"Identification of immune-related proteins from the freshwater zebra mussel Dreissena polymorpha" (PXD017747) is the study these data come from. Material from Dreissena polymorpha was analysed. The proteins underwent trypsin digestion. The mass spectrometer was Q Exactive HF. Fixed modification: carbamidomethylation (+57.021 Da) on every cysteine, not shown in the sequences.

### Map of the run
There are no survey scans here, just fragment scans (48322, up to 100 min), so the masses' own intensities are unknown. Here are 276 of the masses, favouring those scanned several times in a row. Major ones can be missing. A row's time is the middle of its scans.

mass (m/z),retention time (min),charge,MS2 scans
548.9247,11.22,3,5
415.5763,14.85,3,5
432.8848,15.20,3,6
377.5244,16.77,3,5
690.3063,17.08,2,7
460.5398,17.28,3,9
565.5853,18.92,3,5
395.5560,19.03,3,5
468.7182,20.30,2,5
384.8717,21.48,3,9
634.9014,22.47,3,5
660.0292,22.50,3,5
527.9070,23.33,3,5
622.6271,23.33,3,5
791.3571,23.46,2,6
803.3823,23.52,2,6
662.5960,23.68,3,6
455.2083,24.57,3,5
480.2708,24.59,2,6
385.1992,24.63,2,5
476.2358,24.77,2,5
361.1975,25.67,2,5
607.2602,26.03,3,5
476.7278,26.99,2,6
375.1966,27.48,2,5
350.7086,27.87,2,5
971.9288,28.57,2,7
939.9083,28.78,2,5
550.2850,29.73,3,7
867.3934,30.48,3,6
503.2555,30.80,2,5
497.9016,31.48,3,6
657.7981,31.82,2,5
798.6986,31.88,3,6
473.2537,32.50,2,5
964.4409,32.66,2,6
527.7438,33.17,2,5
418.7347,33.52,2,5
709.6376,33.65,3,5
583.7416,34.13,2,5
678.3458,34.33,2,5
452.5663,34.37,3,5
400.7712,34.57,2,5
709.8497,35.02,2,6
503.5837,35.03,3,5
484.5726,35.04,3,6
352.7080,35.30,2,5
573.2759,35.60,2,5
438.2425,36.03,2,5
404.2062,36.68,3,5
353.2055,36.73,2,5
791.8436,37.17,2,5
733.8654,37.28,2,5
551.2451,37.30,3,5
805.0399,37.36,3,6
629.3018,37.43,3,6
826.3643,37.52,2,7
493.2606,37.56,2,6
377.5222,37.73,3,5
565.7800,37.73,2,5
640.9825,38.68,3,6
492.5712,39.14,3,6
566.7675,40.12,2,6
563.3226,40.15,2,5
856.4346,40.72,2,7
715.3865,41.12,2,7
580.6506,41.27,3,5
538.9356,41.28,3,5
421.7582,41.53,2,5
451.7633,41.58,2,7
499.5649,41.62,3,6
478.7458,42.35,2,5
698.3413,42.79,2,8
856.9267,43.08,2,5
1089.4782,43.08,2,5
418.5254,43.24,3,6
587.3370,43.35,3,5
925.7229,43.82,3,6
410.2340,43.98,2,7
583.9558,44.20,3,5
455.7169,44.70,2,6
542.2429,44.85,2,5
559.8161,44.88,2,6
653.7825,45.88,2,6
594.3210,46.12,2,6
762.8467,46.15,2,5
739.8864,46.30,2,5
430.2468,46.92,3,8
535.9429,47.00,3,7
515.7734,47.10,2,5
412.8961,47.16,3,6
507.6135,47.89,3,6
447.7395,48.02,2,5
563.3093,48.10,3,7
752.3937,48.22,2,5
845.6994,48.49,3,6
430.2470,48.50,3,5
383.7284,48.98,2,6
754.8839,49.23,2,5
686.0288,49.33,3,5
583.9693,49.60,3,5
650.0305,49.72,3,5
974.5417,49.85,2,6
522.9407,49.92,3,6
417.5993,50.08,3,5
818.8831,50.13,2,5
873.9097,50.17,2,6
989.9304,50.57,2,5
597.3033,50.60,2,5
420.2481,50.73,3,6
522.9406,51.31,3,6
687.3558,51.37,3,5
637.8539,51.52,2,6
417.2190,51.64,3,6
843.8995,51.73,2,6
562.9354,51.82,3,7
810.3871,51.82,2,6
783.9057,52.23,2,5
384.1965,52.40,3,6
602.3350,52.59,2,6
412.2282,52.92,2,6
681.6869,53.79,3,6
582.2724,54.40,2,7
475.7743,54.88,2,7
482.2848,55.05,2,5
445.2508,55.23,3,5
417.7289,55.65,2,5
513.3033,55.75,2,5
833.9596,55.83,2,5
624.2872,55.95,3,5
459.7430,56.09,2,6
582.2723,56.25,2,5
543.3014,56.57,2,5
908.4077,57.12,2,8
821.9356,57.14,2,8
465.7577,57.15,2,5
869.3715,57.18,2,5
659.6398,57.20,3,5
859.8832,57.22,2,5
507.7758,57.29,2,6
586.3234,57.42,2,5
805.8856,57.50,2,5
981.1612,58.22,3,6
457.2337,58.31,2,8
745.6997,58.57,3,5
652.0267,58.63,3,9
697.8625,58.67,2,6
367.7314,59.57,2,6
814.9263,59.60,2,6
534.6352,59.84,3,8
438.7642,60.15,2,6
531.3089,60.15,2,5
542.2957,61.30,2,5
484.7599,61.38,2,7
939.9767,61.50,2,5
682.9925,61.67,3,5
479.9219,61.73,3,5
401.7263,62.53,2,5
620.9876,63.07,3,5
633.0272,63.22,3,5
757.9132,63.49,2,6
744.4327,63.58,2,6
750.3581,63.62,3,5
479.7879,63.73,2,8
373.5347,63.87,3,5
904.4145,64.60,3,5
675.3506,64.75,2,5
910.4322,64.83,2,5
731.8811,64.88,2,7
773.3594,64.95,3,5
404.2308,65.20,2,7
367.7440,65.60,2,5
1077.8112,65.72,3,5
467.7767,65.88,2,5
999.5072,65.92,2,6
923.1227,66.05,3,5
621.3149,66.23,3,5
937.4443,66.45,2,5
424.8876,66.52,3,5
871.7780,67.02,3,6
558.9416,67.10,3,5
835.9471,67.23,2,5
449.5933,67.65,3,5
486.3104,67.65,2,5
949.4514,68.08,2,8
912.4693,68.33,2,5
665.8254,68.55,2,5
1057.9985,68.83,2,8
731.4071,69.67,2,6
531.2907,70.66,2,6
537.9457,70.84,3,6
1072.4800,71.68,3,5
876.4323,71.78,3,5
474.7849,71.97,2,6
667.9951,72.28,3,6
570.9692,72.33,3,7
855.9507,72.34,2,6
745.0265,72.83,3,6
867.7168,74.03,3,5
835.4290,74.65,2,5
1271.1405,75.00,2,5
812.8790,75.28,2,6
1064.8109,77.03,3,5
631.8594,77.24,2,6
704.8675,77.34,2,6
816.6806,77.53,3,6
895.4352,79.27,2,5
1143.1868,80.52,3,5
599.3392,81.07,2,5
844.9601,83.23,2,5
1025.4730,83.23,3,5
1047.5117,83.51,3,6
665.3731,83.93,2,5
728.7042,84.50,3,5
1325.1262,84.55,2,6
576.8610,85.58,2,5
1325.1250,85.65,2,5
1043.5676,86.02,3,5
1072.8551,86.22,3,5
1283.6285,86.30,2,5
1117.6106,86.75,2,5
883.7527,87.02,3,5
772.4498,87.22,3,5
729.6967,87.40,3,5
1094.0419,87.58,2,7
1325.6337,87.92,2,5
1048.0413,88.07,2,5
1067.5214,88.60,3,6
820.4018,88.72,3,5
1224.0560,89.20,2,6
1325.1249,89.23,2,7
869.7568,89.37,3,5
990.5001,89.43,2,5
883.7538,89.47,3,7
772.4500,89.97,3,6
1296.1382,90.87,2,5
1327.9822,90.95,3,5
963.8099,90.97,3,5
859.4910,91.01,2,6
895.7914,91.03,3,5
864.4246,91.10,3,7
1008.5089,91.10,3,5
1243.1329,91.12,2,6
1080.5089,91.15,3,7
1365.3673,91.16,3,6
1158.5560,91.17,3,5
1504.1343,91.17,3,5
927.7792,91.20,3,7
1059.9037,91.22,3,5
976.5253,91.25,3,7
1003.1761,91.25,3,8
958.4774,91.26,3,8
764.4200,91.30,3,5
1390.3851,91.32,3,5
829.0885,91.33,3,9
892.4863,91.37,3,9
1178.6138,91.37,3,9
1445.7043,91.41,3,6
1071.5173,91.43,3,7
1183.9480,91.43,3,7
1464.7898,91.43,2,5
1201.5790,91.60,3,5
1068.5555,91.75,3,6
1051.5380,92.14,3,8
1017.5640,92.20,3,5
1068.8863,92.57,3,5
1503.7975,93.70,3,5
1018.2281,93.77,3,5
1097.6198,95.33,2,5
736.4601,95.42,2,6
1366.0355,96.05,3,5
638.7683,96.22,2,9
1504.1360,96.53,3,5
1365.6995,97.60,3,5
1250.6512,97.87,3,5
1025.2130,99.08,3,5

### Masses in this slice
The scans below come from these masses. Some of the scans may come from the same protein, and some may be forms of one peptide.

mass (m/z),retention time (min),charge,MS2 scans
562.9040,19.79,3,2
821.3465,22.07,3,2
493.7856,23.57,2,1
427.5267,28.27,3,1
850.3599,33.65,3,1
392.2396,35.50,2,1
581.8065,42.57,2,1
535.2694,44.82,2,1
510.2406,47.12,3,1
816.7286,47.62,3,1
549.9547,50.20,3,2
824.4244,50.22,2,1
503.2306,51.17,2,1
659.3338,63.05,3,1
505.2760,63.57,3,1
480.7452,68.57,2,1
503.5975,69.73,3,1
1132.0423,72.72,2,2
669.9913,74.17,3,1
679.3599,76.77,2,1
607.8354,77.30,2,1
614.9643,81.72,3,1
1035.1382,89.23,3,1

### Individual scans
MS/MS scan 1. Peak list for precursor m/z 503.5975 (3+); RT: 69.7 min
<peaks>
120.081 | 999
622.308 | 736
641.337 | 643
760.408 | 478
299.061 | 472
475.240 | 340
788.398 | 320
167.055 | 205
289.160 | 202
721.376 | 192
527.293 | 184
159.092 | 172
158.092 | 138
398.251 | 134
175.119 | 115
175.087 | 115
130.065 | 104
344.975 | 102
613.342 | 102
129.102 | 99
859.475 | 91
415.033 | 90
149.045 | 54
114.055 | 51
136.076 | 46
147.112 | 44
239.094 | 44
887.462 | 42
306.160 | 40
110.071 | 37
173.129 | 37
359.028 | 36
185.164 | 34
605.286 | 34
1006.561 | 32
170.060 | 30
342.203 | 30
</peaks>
First choice: RLGAENFVFWGGR [0.99]
Labelled peaks:
mz,ion
120.081,Imm-F
158.092,y1-NH3
159.092,Imm-W
175.119,y1
289.160,y3
398.251,b4
475.240,y4
527.293,b5
605.286,y5-NH3
613.342,a6
622.308,y5
641.337,b6
721.376,y6
760.408,a7
788.398,b7
859.475,a8
887.462,b8

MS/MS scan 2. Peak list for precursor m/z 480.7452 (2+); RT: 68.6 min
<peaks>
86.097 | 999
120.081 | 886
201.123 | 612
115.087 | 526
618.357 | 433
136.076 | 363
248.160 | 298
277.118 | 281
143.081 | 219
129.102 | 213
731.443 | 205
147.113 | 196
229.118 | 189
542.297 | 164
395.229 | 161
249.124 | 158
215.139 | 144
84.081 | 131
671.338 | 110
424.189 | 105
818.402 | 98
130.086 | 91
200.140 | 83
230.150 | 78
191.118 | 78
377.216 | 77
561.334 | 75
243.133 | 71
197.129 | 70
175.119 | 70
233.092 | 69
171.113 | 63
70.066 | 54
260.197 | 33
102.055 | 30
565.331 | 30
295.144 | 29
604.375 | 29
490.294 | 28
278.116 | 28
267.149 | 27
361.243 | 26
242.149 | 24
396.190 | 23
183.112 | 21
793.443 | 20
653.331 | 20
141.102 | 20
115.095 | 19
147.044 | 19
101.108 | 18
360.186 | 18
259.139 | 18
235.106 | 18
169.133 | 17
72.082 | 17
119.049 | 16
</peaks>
First choice: AAFEFFTK [0.99]
Labelled peaks:
mz,ion
84.081,Imm-K-NH3
101.108,Imm-K
102.055,Imm-E
115.087,a2
120.081,Imm-F
129.102,y1-H2O
130.086,y1-NH3
143.081,b2
147.113,y1
230.150,y2-H2O
248.160,y2
377.216,y3-H2O
395.229,y3
396.190,internal FFT
424.189,internal FEF
542.297,y4
653.331,y5-H2O
671.338,y5
818.402,y6
Likely also present: DIIGALTTR [z=2] - y1 175.119, b2 229.118, y4 490.294, y5 561.334, y6 618.357, y7 731.443

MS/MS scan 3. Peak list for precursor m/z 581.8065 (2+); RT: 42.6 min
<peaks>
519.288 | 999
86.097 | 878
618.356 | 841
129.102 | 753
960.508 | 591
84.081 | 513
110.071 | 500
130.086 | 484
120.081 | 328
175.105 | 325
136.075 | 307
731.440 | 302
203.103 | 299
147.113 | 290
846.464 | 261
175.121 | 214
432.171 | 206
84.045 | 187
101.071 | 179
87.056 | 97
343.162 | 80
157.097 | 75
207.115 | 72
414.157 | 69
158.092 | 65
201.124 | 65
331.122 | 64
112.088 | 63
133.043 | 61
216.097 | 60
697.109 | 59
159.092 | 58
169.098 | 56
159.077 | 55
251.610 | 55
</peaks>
First choice: TTNDLVGSVTR [0.99]
Labelled peaks:
mz,ion
86.097,Imm-L/I
87.056,Imm-N
112.088,Imm-R-NH3
129.102,internal VG-CO
157.097,internal VG
158.092,y1-NH3
175.105,a2
175.121,y1
201.124,internal VT
203.103,b2
216.097,internal TN
331.122,internal TND
343.162,internal NDL
414.157,b4-H2O
432.171,b4
519.288,y5
618.356,y6
731.440,y7
846.464,y8
960.508,y9

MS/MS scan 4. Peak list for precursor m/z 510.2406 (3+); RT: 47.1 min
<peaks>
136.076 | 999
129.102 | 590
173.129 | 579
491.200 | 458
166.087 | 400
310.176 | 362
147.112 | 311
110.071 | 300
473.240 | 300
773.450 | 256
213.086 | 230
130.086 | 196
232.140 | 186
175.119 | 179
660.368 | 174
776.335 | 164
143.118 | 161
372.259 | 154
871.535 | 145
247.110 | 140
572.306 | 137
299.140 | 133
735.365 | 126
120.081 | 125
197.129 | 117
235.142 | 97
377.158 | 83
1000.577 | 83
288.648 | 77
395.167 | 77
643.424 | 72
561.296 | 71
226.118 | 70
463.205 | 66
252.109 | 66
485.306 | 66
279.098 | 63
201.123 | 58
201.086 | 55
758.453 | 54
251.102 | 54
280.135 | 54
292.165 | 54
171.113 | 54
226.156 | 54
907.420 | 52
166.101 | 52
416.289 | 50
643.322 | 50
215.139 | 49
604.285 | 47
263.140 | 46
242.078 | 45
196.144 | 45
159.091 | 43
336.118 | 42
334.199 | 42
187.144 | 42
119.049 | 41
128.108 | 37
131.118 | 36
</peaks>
First choice: EQHNIGDYVYYK [0.99]
Labelled peaks:
mz,ion
110.071,Imm-H
129.102,y1-H2O
130.086,y1-NH3
136.076,Imm-Y
143.118,internal IG-CO
147.112,y1
171.113,internal IG
235.142,internal YV-CO
251.102,internal DY-CO
252.109,internal HN
263.140,internal YV
279.098,internal DY
292.165,y2-H2O
310.176,y2
336.118,internal GDY
377.158,b3-H2O
395.167,b3
473.240,y3
491.200,b4-H2O
572.306,y4
604.285,b5-H2O
735.365,y5
776.335,b7-H2O
907.420,y7

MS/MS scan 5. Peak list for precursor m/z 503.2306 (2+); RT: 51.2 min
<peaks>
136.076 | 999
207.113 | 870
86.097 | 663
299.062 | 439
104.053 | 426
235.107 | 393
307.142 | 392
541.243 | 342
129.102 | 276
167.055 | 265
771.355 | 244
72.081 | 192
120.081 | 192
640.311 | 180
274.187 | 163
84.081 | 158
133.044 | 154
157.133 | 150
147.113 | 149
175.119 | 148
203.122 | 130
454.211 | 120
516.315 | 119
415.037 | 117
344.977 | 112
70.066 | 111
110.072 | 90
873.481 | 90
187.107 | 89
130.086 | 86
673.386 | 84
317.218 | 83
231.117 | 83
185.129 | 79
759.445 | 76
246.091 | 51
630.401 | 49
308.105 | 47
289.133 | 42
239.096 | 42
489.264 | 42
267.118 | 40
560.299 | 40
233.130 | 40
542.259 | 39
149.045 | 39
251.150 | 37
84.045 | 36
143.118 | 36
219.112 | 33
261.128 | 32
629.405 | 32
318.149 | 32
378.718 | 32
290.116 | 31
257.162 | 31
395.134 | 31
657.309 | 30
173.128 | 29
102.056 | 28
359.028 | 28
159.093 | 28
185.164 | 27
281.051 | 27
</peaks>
First choice: AYMVSFCK [0.99]
Labelled peaks:
mz,ion
72.081,Imm-V
84.081,Imm-K-NH3
104.053,Imm-M
120.081,Imm-F
129.102,y1-H2O
130.086,y1-NH3
133.044,Imm-C(cam)
136.076,Imm-Y
147.113,y1
187.107,internal VS
203.122,internal MV-CO
207.113,a2
231.117,internal MV
235.107,b2
289.133,y2-H2O
290.116,y2-NH3
307.142,y2
308.105,internal FC
318.149,internal MVS
454.211,y3
541.243,y4
640.311,y5
771.355,y6

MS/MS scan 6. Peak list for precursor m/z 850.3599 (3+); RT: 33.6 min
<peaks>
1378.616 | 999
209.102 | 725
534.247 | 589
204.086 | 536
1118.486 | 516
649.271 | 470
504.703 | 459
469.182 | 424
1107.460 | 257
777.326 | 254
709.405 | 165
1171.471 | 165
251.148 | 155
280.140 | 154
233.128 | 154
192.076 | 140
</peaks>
First choice: AHASGM[Oxidation]HDNAYPYNNLQDACAGR [0.90]
Labelled peaks:
mz,ion
209.102,b2
280.140,b3
469.182,b9^2
504.703,b10^2
534.247,y5
649.271,y6
777.326,y7
1107.460,b11-CH4SO
1118.486,y10
1171.471,b11
1378.616,y12

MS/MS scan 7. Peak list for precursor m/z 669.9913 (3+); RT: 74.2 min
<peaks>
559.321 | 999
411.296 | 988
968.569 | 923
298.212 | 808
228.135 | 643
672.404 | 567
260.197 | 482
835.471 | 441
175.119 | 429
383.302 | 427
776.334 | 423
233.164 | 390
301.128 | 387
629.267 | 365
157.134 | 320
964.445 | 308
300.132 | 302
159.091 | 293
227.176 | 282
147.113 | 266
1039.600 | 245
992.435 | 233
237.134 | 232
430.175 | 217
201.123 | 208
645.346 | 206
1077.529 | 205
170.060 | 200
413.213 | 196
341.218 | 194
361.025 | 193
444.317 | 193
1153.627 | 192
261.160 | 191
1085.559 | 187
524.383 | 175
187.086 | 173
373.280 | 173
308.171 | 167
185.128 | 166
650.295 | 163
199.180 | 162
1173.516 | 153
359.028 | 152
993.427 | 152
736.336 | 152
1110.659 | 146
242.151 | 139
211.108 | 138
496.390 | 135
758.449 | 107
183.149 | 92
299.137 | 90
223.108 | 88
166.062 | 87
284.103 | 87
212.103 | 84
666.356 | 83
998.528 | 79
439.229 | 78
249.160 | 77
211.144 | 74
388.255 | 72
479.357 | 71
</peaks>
First choice: YHEAQFFSYYLGNQLK [0.99]
Labelled peaks:
mz,ion
147.113,y1
260.197,y2
300.132,internal GNQ
301.128,b2
388.255,y3
413.213,internal LGNQ
430.175,b3
559.321,y5
629.267,b5
672.404,y6
776.334,b6
835.471,y7
992.435,b8-H2O
998.528,y8
1085.559,y9
1173.516,b9

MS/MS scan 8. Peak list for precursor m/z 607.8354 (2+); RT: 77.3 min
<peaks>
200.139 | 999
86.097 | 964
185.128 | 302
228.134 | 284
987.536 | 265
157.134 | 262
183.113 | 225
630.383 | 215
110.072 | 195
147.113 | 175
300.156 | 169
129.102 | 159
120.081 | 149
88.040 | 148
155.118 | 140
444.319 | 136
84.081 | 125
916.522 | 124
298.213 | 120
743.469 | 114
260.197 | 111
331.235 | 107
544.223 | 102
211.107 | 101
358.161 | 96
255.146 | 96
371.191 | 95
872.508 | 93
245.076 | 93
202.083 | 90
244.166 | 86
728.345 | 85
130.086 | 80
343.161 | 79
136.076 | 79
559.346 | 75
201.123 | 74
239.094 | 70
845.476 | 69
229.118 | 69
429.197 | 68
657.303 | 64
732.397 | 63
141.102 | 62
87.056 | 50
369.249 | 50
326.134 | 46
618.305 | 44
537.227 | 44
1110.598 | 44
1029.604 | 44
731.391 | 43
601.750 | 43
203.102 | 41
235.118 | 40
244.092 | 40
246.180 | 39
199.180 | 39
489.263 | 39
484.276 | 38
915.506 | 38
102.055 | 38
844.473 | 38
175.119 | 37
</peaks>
First choice: NLDEIADLALK [0.99]
Labelled peaks:
mz,ion
84.081,Imm-K-NH3
86.097,Imm-L/I
87.056,a1
88.040,Imm-D
102.055,Imm-E
129.102,y1-H2O
130.086,y1-NH3
147.113,y1
157.134,internal IA-CO
185.128,internal IA
200.139,a2
201.123,internal LD-CO
211.107,b2-NH3
228.134,b2
229.118,internal LD
245.076,internal DE
260.197,y2
298.213,internal LAL
300.156,internal IAD
326.134,b3-NH3
331.235,y3
343.161,b3
358.161,internal LDE
371.191,internal ADLA
429.197,internal DEIA
444.319,y4
559.346,y5
630.383,y6
743.469,y7
872.508,y8
987.536,y9

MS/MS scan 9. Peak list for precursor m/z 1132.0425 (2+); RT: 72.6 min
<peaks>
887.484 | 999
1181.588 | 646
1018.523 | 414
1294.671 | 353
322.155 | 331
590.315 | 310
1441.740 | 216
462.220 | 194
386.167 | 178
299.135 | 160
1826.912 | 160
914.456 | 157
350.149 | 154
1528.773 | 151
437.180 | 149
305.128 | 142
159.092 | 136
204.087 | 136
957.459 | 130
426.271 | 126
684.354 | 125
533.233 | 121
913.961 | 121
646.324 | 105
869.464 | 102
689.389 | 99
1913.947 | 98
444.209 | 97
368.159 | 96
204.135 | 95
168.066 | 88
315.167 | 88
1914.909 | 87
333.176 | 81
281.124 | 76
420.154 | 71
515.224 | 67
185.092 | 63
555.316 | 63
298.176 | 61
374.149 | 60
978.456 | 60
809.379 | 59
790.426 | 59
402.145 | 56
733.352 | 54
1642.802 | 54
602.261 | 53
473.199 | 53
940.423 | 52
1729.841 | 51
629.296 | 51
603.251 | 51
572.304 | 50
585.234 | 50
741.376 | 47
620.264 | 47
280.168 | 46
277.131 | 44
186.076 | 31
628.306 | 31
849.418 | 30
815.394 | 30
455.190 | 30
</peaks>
First choice: WYSPSNSFIYMPTVKEEGK [0.75]
Labelled peaks:
mz,ion
159.092,Imm-W
185.092,internal SP
204.135,y2
280.168,internal PTV-H2O
281.124,internal PSN-H2O
298.176,internal PTV
299.135,internal PSN
315.167,y3-H2O
322.155,a2
333.176,y3
350.149,b2
386.167,internal SPSN
426.271,internal PTVK
437.180,b3
444.209,y4-H2O
462.220,y4
533.233,internal PSNSF
555.316,internal PTVKE
572.304,y5-H2O
590.315,y5
603.251,b5-H2O
646.324,internal PSNSFI
684.354,internal PTVKEE
689.389,y6
790.426,y7
869.464,y8-H2O
887.484,y8
913.961,y16^2
914.456,y16^2 isotope
957.459,y17^2
1018.523,y9
1181.588,y10
1294.671,y11
1441.740,y12
1528.773,y13
1642.802,y14
1729.841,y15
1826.912,y16
1913.947,y17

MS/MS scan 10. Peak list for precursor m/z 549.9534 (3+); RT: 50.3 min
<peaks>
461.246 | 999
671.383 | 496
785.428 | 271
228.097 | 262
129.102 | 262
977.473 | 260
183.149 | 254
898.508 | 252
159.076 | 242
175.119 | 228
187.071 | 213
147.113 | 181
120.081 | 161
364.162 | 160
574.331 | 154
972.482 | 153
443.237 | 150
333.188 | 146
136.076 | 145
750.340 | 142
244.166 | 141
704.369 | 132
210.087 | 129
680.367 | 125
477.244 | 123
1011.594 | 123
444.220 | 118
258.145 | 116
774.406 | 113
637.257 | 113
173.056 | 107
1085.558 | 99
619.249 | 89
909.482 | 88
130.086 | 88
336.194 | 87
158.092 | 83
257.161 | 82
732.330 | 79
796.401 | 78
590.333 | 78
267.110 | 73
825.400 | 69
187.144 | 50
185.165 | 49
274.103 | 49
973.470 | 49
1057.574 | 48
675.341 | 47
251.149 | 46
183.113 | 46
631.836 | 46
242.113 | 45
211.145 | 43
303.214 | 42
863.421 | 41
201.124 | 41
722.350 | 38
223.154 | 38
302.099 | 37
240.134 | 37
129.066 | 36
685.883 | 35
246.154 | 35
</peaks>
First choice: DGTPEHIINPIQSAR [0.99]
Labelled peaks:
mz,ion
158.092,y1-NH3
159.076,internal GT
173.056,b2
175.119,y1
183.149,internal PI-CO
211.145,internal PI
223.154,internal HI-CO
246.154,y2
251.149,internal HI
267.110,internal EH
274.103,b3
333.188,y3
336.194,y6^2
364.162,internal PEH
443.237,y4-H2O
444.220,y4-NH3
461.246,y4
477.244,internal PEHI
574.331,y5
590.333,internal PEHII
619.249,b6-H2O
637.257,b6
671.383,y6
704.369,internal PEHIIN
722.350,a7
732.330,b7-H2O
750.340,b7
785.428,y7
863.421,b8
898.508,y8
977.473,b9
1011.594,y9

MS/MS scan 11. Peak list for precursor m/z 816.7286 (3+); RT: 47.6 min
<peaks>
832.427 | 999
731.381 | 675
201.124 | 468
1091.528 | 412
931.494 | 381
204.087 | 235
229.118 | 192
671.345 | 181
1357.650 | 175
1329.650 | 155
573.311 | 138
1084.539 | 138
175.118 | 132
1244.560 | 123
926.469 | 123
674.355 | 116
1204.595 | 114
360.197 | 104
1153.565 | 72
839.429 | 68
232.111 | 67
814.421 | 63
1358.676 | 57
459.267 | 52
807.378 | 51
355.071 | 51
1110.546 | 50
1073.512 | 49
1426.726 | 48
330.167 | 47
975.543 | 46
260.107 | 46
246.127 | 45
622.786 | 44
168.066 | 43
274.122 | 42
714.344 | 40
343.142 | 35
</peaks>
First choice: DITGQRPASGTCLCVTGTNVNAR [0.99]
Labelled peaks:
mz,ion
175.118,y1
201.124,a2
229.118,b2
232.111,internal CV-CO
246.127,internal CL-CO
260.107,internal CV
274.122,internal CL
330.167,b3
360.197,y3
459.267,y4
573.311,y5
622.786,b12^2
671.345,b6
674.355,y6
714.344,y7-NH3
731.381,y7
814.421,y8-H2O
832.427,y8
839.429,b8
926.469,b9
931.494,y9
1073.512,y10-H2O
1084.539,b11
1091.528,y10
1110.546,y21^2
1204.595,y11
1244.560,b12
1329.650,a13
1357.650,b13

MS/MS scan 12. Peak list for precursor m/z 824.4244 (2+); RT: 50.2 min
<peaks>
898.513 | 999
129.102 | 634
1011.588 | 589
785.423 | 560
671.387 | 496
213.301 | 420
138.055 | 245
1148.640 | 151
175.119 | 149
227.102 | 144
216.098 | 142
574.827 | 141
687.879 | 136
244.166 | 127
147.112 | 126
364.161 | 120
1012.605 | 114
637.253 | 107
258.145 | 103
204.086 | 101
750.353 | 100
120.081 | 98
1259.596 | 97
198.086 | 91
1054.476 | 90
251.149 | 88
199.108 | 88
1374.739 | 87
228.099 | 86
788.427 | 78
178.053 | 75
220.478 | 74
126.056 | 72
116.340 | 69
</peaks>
The same neutral mass as scan 10, in a different charge state and at about the same time. Recurring here: that scan's b6, b7, y1, y6, y7, y8 and y9.
First choice: DGTPEHIINPIQSAR [0.99]
Labelled peaks:
mz,ion
175.119,y1
198.086,internal QS-H2O
199.108,internal TP
216.098,internal QS
227.102,internal PE
251.149,internal HI
364.161,internal PEH
574.827,y10^2
637.253,b6
671.387,y6
687.879,y12^2
750.353,b7
785.423,y7
898.513,y8
1011.588,y9
1148.640,y10
1374.739,y12

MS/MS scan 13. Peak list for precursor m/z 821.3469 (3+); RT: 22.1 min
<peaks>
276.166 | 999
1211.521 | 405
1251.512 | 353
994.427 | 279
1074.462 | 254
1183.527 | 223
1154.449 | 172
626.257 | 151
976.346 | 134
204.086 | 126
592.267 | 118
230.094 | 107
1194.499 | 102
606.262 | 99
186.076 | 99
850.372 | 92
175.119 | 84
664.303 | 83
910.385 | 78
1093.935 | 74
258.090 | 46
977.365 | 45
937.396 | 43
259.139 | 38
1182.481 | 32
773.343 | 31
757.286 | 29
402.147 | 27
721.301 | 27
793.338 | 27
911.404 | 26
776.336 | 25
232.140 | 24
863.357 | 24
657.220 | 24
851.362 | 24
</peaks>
First choice: VSDTGCRSPNHPCGSGECIDTR [0.99]
Labelled peaks:
mz,ion
175.119,y1
230.094,internal PC-CO
258.090,internal PC
259.139,y2-NH3
276.166,y2
606.262,b11^2
626.257,y11^2
664.303,y5
776.336,b7
850.372,y7
863.357,b8
937.396,y8
994.427,y9
1074.462,b10
1093.935,b20^2
1154.449,y10
1183.527,a11
1194.499,b11-NH3
1211.521,b11
1251.512,y11

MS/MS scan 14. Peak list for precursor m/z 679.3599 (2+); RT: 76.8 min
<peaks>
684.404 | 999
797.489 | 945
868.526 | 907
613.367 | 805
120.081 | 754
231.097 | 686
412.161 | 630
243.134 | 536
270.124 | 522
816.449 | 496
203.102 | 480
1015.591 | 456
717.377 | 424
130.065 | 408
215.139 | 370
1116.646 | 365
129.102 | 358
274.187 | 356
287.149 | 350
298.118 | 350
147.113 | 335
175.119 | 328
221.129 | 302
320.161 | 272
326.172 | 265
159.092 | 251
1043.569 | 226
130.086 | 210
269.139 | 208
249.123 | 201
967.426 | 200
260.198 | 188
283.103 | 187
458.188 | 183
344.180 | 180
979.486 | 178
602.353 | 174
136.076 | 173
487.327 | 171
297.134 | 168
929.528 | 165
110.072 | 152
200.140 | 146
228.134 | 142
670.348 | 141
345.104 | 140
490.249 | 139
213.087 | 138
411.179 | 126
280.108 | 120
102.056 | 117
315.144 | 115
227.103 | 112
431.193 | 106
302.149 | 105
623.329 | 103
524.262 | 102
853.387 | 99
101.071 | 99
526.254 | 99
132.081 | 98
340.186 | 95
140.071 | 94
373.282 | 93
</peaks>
First choice: QWNLVDDNLLK [0.99]
Labelled peaks:
mz,ion
101.071,a1
129.102,y1-H2O
130.086,y1-NH3
147.113,y1
159.092,Imm-W
260.198,y2
287.149,a2
297.134,b2-H2O
298.118,b2-NH3
315.144,b2
345.104,internal DDN
373.282,y3
411.179,b3-H2O
412.161,b3-NH3
458.188,internal DDNL
487.327,y4
524.262,b4-H2O
602.353,y5
623.329,b5-H2O
670.348,prec-H2O^2
717.377,y6
816.449,y7
853.387,b7-H2O
929.528,y8
967.426,b8-H2O
1043.569,y9

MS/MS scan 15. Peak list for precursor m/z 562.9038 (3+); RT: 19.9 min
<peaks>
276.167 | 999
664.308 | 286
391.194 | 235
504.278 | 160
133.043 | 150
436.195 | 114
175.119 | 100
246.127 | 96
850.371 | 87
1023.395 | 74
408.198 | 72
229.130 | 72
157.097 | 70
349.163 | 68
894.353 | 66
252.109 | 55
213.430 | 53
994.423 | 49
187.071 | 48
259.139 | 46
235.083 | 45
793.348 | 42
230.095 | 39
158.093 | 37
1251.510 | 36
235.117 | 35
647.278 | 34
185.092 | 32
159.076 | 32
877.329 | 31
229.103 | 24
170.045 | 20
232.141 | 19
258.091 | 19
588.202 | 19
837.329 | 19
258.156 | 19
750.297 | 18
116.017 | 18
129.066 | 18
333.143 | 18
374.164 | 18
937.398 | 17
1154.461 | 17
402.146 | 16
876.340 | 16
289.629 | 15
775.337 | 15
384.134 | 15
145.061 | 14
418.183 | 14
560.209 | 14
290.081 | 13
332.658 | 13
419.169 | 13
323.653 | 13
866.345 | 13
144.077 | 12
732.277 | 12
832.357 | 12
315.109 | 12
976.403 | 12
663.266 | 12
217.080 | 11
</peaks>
Against scan 13, this peptide measures about 775.33 Da lighter. Recurring here: scan 13's y1, y2, y5, y7, y8, y9, y10 and y11. Moved by the same mass: that scan's b11 to 436.195 (b4 here).
First choice: SPNHPCGSGECIDTR [0.99]
Labelled peaks:
mz,ion
133.043,Imm-C(cam)
145.061,internal GS
157.097,a2
158.093,y1-NH3
159.076,internal GE-CO
175.119,y1
185.092,b2
187.071,internal GE
217.080,internal DT
230.095,internal PC-CO
235.117,internal HP
252.109,internal NH
258.091,internal PC
258.156,y2-H2O
259.139,y2-NH3
276.167,y2
290.081,internal EC
315.109,internal PCG
323.653,y5-H2O^2
332.658,y5^2
349.163,internal PNH
374.164,y3-NH3
391.194,y3
402.146,internal PCGS
408.198,a4
418.183,b4-H2O
419.169,b8^2
436.195,b4
504.278,y4
647.278,y5-NH3
663.266,internal PNHPCG
664.308,y5
750.297,b7
775.337,y6-H2O
793.348,y6
832.357,y7-H2O
837.329,b8
850.371,y7
876.340,b9-H2O
877.329,b9-NH3
894.353,b9
937.398,y8
994.423,y9
1023.395,b10
1154.461,y10
1251.510,y11

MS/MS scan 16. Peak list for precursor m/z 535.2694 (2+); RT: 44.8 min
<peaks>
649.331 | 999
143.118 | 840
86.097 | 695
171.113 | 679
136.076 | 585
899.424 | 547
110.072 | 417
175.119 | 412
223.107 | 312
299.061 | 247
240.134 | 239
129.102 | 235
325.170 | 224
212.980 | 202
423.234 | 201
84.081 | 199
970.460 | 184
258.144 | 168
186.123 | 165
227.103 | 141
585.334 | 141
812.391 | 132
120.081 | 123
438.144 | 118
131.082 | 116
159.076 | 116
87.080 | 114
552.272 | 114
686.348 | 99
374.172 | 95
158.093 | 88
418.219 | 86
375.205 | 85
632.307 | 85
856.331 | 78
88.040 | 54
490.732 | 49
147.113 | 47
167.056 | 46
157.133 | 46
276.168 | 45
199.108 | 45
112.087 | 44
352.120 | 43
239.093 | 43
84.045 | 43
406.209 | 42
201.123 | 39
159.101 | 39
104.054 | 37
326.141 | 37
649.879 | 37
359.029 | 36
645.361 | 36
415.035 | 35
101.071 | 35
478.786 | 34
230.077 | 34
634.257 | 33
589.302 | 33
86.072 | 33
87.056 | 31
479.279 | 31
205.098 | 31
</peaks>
First choice: VASYPEFTR [0.99]
Labelled peaks:
mz,ion
84.045,Imm-E-H2O
112.087,Imm-R-NH3
120.081,Imm-F
131.082,internal AS-CO
136.076,Imm-Y
143.118,a2
158.093,y1-NH3
159.076,internal AS
171.113,b2
175.119,y1
199.108,internal PE-CO
227.103,internal PE
240.134,b3-H2O
258.144,b3
276.168,y2
325.170,y5^2
374.172,internal PEF
406.209,y3-NH3
423.234,y3
552.272,y4
632.307,y5-NH3
649.331,y5
812.391,y6
899.424,y7
970.460,y8

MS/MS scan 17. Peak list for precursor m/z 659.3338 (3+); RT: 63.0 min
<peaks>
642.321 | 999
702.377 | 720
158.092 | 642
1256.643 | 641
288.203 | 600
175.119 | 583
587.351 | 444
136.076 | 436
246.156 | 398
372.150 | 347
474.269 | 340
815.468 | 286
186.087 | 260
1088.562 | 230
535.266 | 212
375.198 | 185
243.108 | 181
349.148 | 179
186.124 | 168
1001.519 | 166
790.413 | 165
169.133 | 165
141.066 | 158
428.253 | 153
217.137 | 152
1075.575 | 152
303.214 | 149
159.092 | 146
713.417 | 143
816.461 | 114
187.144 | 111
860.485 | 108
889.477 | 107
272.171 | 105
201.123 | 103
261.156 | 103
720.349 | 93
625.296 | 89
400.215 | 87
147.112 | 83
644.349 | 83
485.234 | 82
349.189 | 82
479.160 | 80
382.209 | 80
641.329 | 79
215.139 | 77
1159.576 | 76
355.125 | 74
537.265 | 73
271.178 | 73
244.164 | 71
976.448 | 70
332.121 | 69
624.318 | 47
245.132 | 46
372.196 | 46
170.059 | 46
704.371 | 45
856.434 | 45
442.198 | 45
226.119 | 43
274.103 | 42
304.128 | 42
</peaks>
First choice: NAYGKWPASGEIDIVEAR [0.99]
Labelled peaks:
mz,ion
136.076,Imm-Y
158.092,a2
159.092,Imm-W
175.119,y1
186.087,b2
186.124,internal GK
246.156,y2
274.103,internal SGE
332.121,b3-NH3
349.148,b3
349.189,internal YGK
375.198,y3
474.269,y4
535.266,internal YGKW
587.351,y5
702.377,y6
720.349,b6
815.468,y7
1001.519,y9
1088.562,y10
1159.576,y11
1256.643,y12

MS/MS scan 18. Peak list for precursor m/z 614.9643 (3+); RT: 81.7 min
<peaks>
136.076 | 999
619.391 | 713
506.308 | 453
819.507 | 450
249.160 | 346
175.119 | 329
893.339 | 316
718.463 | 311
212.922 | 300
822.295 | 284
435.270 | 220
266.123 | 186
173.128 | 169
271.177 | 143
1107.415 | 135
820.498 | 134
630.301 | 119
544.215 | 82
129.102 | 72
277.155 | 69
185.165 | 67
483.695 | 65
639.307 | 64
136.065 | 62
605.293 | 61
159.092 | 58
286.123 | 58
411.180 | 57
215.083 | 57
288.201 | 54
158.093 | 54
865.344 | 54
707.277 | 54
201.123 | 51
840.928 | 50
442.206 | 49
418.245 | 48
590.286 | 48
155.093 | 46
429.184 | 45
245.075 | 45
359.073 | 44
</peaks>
First choice: HQYDYDAMTVIAFLR [0.99]
Labelled peaks:
mz,ion
136.076,Imm-Y
158.093,y1-NH3
173.128,internal TV-CO
175.119,y1
201.123,internal TV
266.123,b2
271.177,y2-NH3
288.201,y2
411.180,b3-H2O
418.245,y3-NH3
429.184,b3
435.270,y3
506.308,y4
544.215,b4
619.391,y5
707.277,b5
718.463,y6
819.507,y7
822.295,b6
865.344,a7
893.339,b7
1107.415,b9-H2O

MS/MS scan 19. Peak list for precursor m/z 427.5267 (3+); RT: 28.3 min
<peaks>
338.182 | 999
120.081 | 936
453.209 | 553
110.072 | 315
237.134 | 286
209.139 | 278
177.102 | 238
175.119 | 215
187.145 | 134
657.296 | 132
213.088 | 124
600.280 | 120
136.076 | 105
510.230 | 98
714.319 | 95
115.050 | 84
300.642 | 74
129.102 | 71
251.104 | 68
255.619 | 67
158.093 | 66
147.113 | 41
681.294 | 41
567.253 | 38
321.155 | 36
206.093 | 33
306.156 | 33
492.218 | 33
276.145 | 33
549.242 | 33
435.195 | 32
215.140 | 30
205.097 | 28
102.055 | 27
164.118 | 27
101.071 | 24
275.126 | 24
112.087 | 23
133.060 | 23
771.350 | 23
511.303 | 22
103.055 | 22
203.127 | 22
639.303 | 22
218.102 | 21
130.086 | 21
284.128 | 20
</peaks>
First choice: HVSEGGGGFDYR [0.99]
Labelled peaks:
mz,ion
102.055,Imm-E
110.072,Imm-H
112.087,Imm-R-NH3
115.050,internal GG
120.081,Imm-F
136.076,Imm-Y
158.093,y1-NH3
175.119,y1
177.102,internal GF-CO
205.097,internal GF
209.139,a2
218.102,b4-H2O^2
237.134,b2
255.619,b5^2
275.126,b6-H2O^2
284.128,b6^2
300.642,y4^2
306.156,b3-H2O
321.155,y2-NH3
338.182,y2
435.195,b4-H2O
453.209,b4
492.218,b5-H2O
510.230,b5
549.242,b6-H2O
567.253,b6
600.280,y4
657.296,y5
681.294,b8
714.319,y6

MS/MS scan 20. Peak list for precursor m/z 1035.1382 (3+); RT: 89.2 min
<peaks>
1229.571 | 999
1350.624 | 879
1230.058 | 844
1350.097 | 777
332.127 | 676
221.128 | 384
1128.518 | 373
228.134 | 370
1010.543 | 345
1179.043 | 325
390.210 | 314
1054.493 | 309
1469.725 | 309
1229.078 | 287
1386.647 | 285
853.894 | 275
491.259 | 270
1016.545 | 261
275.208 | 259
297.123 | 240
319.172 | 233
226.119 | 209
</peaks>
First choice: no reliable match

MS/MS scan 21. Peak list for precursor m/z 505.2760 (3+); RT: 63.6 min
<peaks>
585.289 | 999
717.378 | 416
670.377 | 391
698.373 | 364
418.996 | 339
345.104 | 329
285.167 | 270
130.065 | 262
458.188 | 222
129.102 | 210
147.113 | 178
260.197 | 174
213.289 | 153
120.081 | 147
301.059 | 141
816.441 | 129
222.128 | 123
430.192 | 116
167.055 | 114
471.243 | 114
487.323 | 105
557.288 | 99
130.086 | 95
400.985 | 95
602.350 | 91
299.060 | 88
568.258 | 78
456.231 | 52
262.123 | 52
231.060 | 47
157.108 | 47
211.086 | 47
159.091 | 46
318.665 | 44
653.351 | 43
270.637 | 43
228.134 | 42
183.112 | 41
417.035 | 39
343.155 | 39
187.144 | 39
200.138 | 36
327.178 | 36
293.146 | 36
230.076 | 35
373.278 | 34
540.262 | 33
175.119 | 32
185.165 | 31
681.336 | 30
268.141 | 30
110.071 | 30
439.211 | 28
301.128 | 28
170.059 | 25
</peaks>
Compared with scan 14, the neutral mass is about 156.10 Da heavier. Shared peaks include that scan's y1, y2, y3, y4, y5, y6 and y7. Shifted by that mass: scan 14's b2 to 471.243 (b3 here).
First choice: RQWNLVDDNLLK [0.99]
Labelled peaks:
mz,ion
129.102,y1-H2O
130.086,y1-NH3
147.113,y1
159.091,Imm-W
187.144,y3^2
200.138,internal NL-CO
228.134,internal NL
230.076,internal DN
231.060,internal DD
260.197,y2
268.141,b2-NH3
285.167,b2
293.146,b4^2
301.128,internal WN
345.104,internal DDN
373.278,y3
458.188,internal DDNL
471.243,b3
487.323,y4
568.258,b4-NH3
585.289,b4
602.350,y5
670.377,a5
698.373,b5
717.378,y6
816.441,y7

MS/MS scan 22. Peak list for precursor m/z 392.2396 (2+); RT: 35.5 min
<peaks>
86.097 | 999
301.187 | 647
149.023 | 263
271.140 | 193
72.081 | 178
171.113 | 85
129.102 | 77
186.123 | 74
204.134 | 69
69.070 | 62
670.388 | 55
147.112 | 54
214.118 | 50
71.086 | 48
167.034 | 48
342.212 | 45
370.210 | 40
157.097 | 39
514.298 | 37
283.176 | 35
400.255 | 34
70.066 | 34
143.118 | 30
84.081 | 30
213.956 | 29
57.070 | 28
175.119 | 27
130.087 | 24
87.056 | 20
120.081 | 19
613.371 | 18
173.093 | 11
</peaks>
First choice: IGVNVPGK [0.99]
Labelled peaks:
mz,ion
70.066,Imm-P
72.081,Imm-V
84.081,Imm-K-NH3
86.097,Imm-L/I
87.056,Imm-N
129.102,y1-H2O
130.087,y1-NH3
143.118,a2
147.112,y1
157.097,internal GV
171.113,b2
186.123,y2-H2O
204.134,y2
214.118,internal VN
271.140,internal GVN
283.176,y3-H2O
301.187,y3
370.210,internal GVNV
400.255,y4
514.298,y5
613.371,y6
670.388,y7

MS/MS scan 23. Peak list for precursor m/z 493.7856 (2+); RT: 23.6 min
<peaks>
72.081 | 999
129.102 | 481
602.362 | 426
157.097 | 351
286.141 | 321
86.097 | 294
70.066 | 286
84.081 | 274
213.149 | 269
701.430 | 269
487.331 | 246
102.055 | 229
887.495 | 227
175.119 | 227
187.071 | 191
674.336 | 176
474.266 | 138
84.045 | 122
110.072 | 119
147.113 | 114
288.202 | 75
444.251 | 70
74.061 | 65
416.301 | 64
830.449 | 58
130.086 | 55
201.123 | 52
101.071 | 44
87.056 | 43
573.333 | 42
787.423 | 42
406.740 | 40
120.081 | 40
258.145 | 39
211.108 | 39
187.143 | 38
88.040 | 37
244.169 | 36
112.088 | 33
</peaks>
First choice: VGEVDAIRK [0.99]
Labelled peaks:
mz,ion
72.081,Imm-V
84.045,Imm-E-H2O
84.081,Imm-K-NH3
86.097,Imm-L/I
88.040,Imm-D
102.055,Imm-E
112.088,Imm-R-NH3
129.102,a2
130.086,y1-NH3
147.113,y1
157.097,b2
187.071,internal GE
244.169,y4^2
258.145,a3
286.141,b3
416.301,y3
444.251,y8^2
487.331,y4
602.362,y5
701.430,y6
887.495,y8

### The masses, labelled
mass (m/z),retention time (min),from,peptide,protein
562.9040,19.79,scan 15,SPNHPCGSGECIDTR,Ig-like domain-containing protein (A0A9D4EQ48)
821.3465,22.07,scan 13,VSDTGCRSPNHPCGSGECIDTR,Ig-like domain-containing protein (A0A9D4EQ48)
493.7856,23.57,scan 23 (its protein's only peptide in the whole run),VGEVDAIRK,Short-chain collagen C4-like (A0A9D4GIA4) (rests on one peptide)
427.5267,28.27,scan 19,HVSEGGGGFDYR,"1,4-alpha-glucan branching enzyme (A0A9D4MWN9)"
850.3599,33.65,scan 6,AHASGM[Oxidation]HDNAYPYNNLQDACAGR,SH3b domain-containing protein (A0A9D4DC42)
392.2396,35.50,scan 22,IGVNVPGK,"1,4-alpha-glucan branching enzyme (A0A9D4MWN9)"
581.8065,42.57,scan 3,TTNDLVGSVTR,Sortilin-related receptor (A0A9D4RJF5)
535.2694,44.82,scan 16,VASYPEFTR,"1,4-alpha-glucan branching enzyme (A0A9D4MWN9)"
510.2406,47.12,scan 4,EQHNIGDYVYYK,Uncharacterized protein (A0A9D4JCT8)
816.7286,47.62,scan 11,DITGQRPASGTCLCVTGTNVNAR,SH3b domain-containing protein (A0A9D4DC42)
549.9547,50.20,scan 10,DGTPEHIINPIQSAR,Uncharacterized protein (A0A9D4MVT4)
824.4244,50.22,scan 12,DGTPEHIINPIQSAR,Uncharacterized protein (A0A9D4MVT4)
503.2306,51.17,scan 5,AYMVSFCK,SH3b domain-containing protein (A0A9D4DC42)
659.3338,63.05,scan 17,NAYGKWPASGEIDIVEAR,Uncharacterized protein (A0A9D4MVT4)
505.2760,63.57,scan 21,RQWNLVDDNLLK,"a variant or close relative of 1,4-alpha-glucan branching enzyme (A0A9D4MWN9)"
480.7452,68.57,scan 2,AAFEFFTK,Xylose isomerase (A0A9D4E4B6)
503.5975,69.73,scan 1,RLGAENFVFWGGR,Xylose isomerase (A0A9D4E4B6)
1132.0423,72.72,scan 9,WYSPSNSFIYMPTVKEEGK (uncertain),-
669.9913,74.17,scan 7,YHEAQFFSYYLGNQLK,Uncharacterized protein (A0A9D4I114)
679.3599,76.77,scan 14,QWNLVDDNLLK,"a variant or close relative of 1,4-alpha-glucan branching enzyme (A0A9D4MWN9)"
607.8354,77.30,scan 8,NLDEIADLALK,Xylose isomerase (A0A9D4E4B6)
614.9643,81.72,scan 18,HQYDYDAMTVIAFLR,Xylose isomerase (A0A9D4E4B6)
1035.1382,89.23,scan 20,unknown,-

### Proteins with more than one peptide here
- Scans 1, 2, 8 and 18: 4 peptides of Xylose isomerase (DPMN_174954, A0A9D4E4B6). These scans cover residues 110-117, 143-153, 204-216 and 266-280 of its 301 residues.
- Scans 5, 6 and 11: 3 peptides of SH3b domain-containing protein (DPMN_181315, A0A9D4DC42). These scans cover residues 17-39, 138-160 and 233-240 of its 258 residues.
- Scans 10, 12 and 17: 2 peptides of Uncharacterized protein (DPMN_006628, A0A9D4MVT4). These scans cover residues 310-324 and 361-378 of its 559 residues.
- Scans 13 and 15: 2 peptides of Ig-like domain-containing protein (DPMN_161656, A0A9D4EQ48). These scans cover residues 184-205 of its 267 residues.
- Scans 14, 16, 19, 21 and 22: 5 peptides of 1,4-alpha-glucan branching enzyme (DPMN_007701, A0A9D4MWN9) or of its close relatives.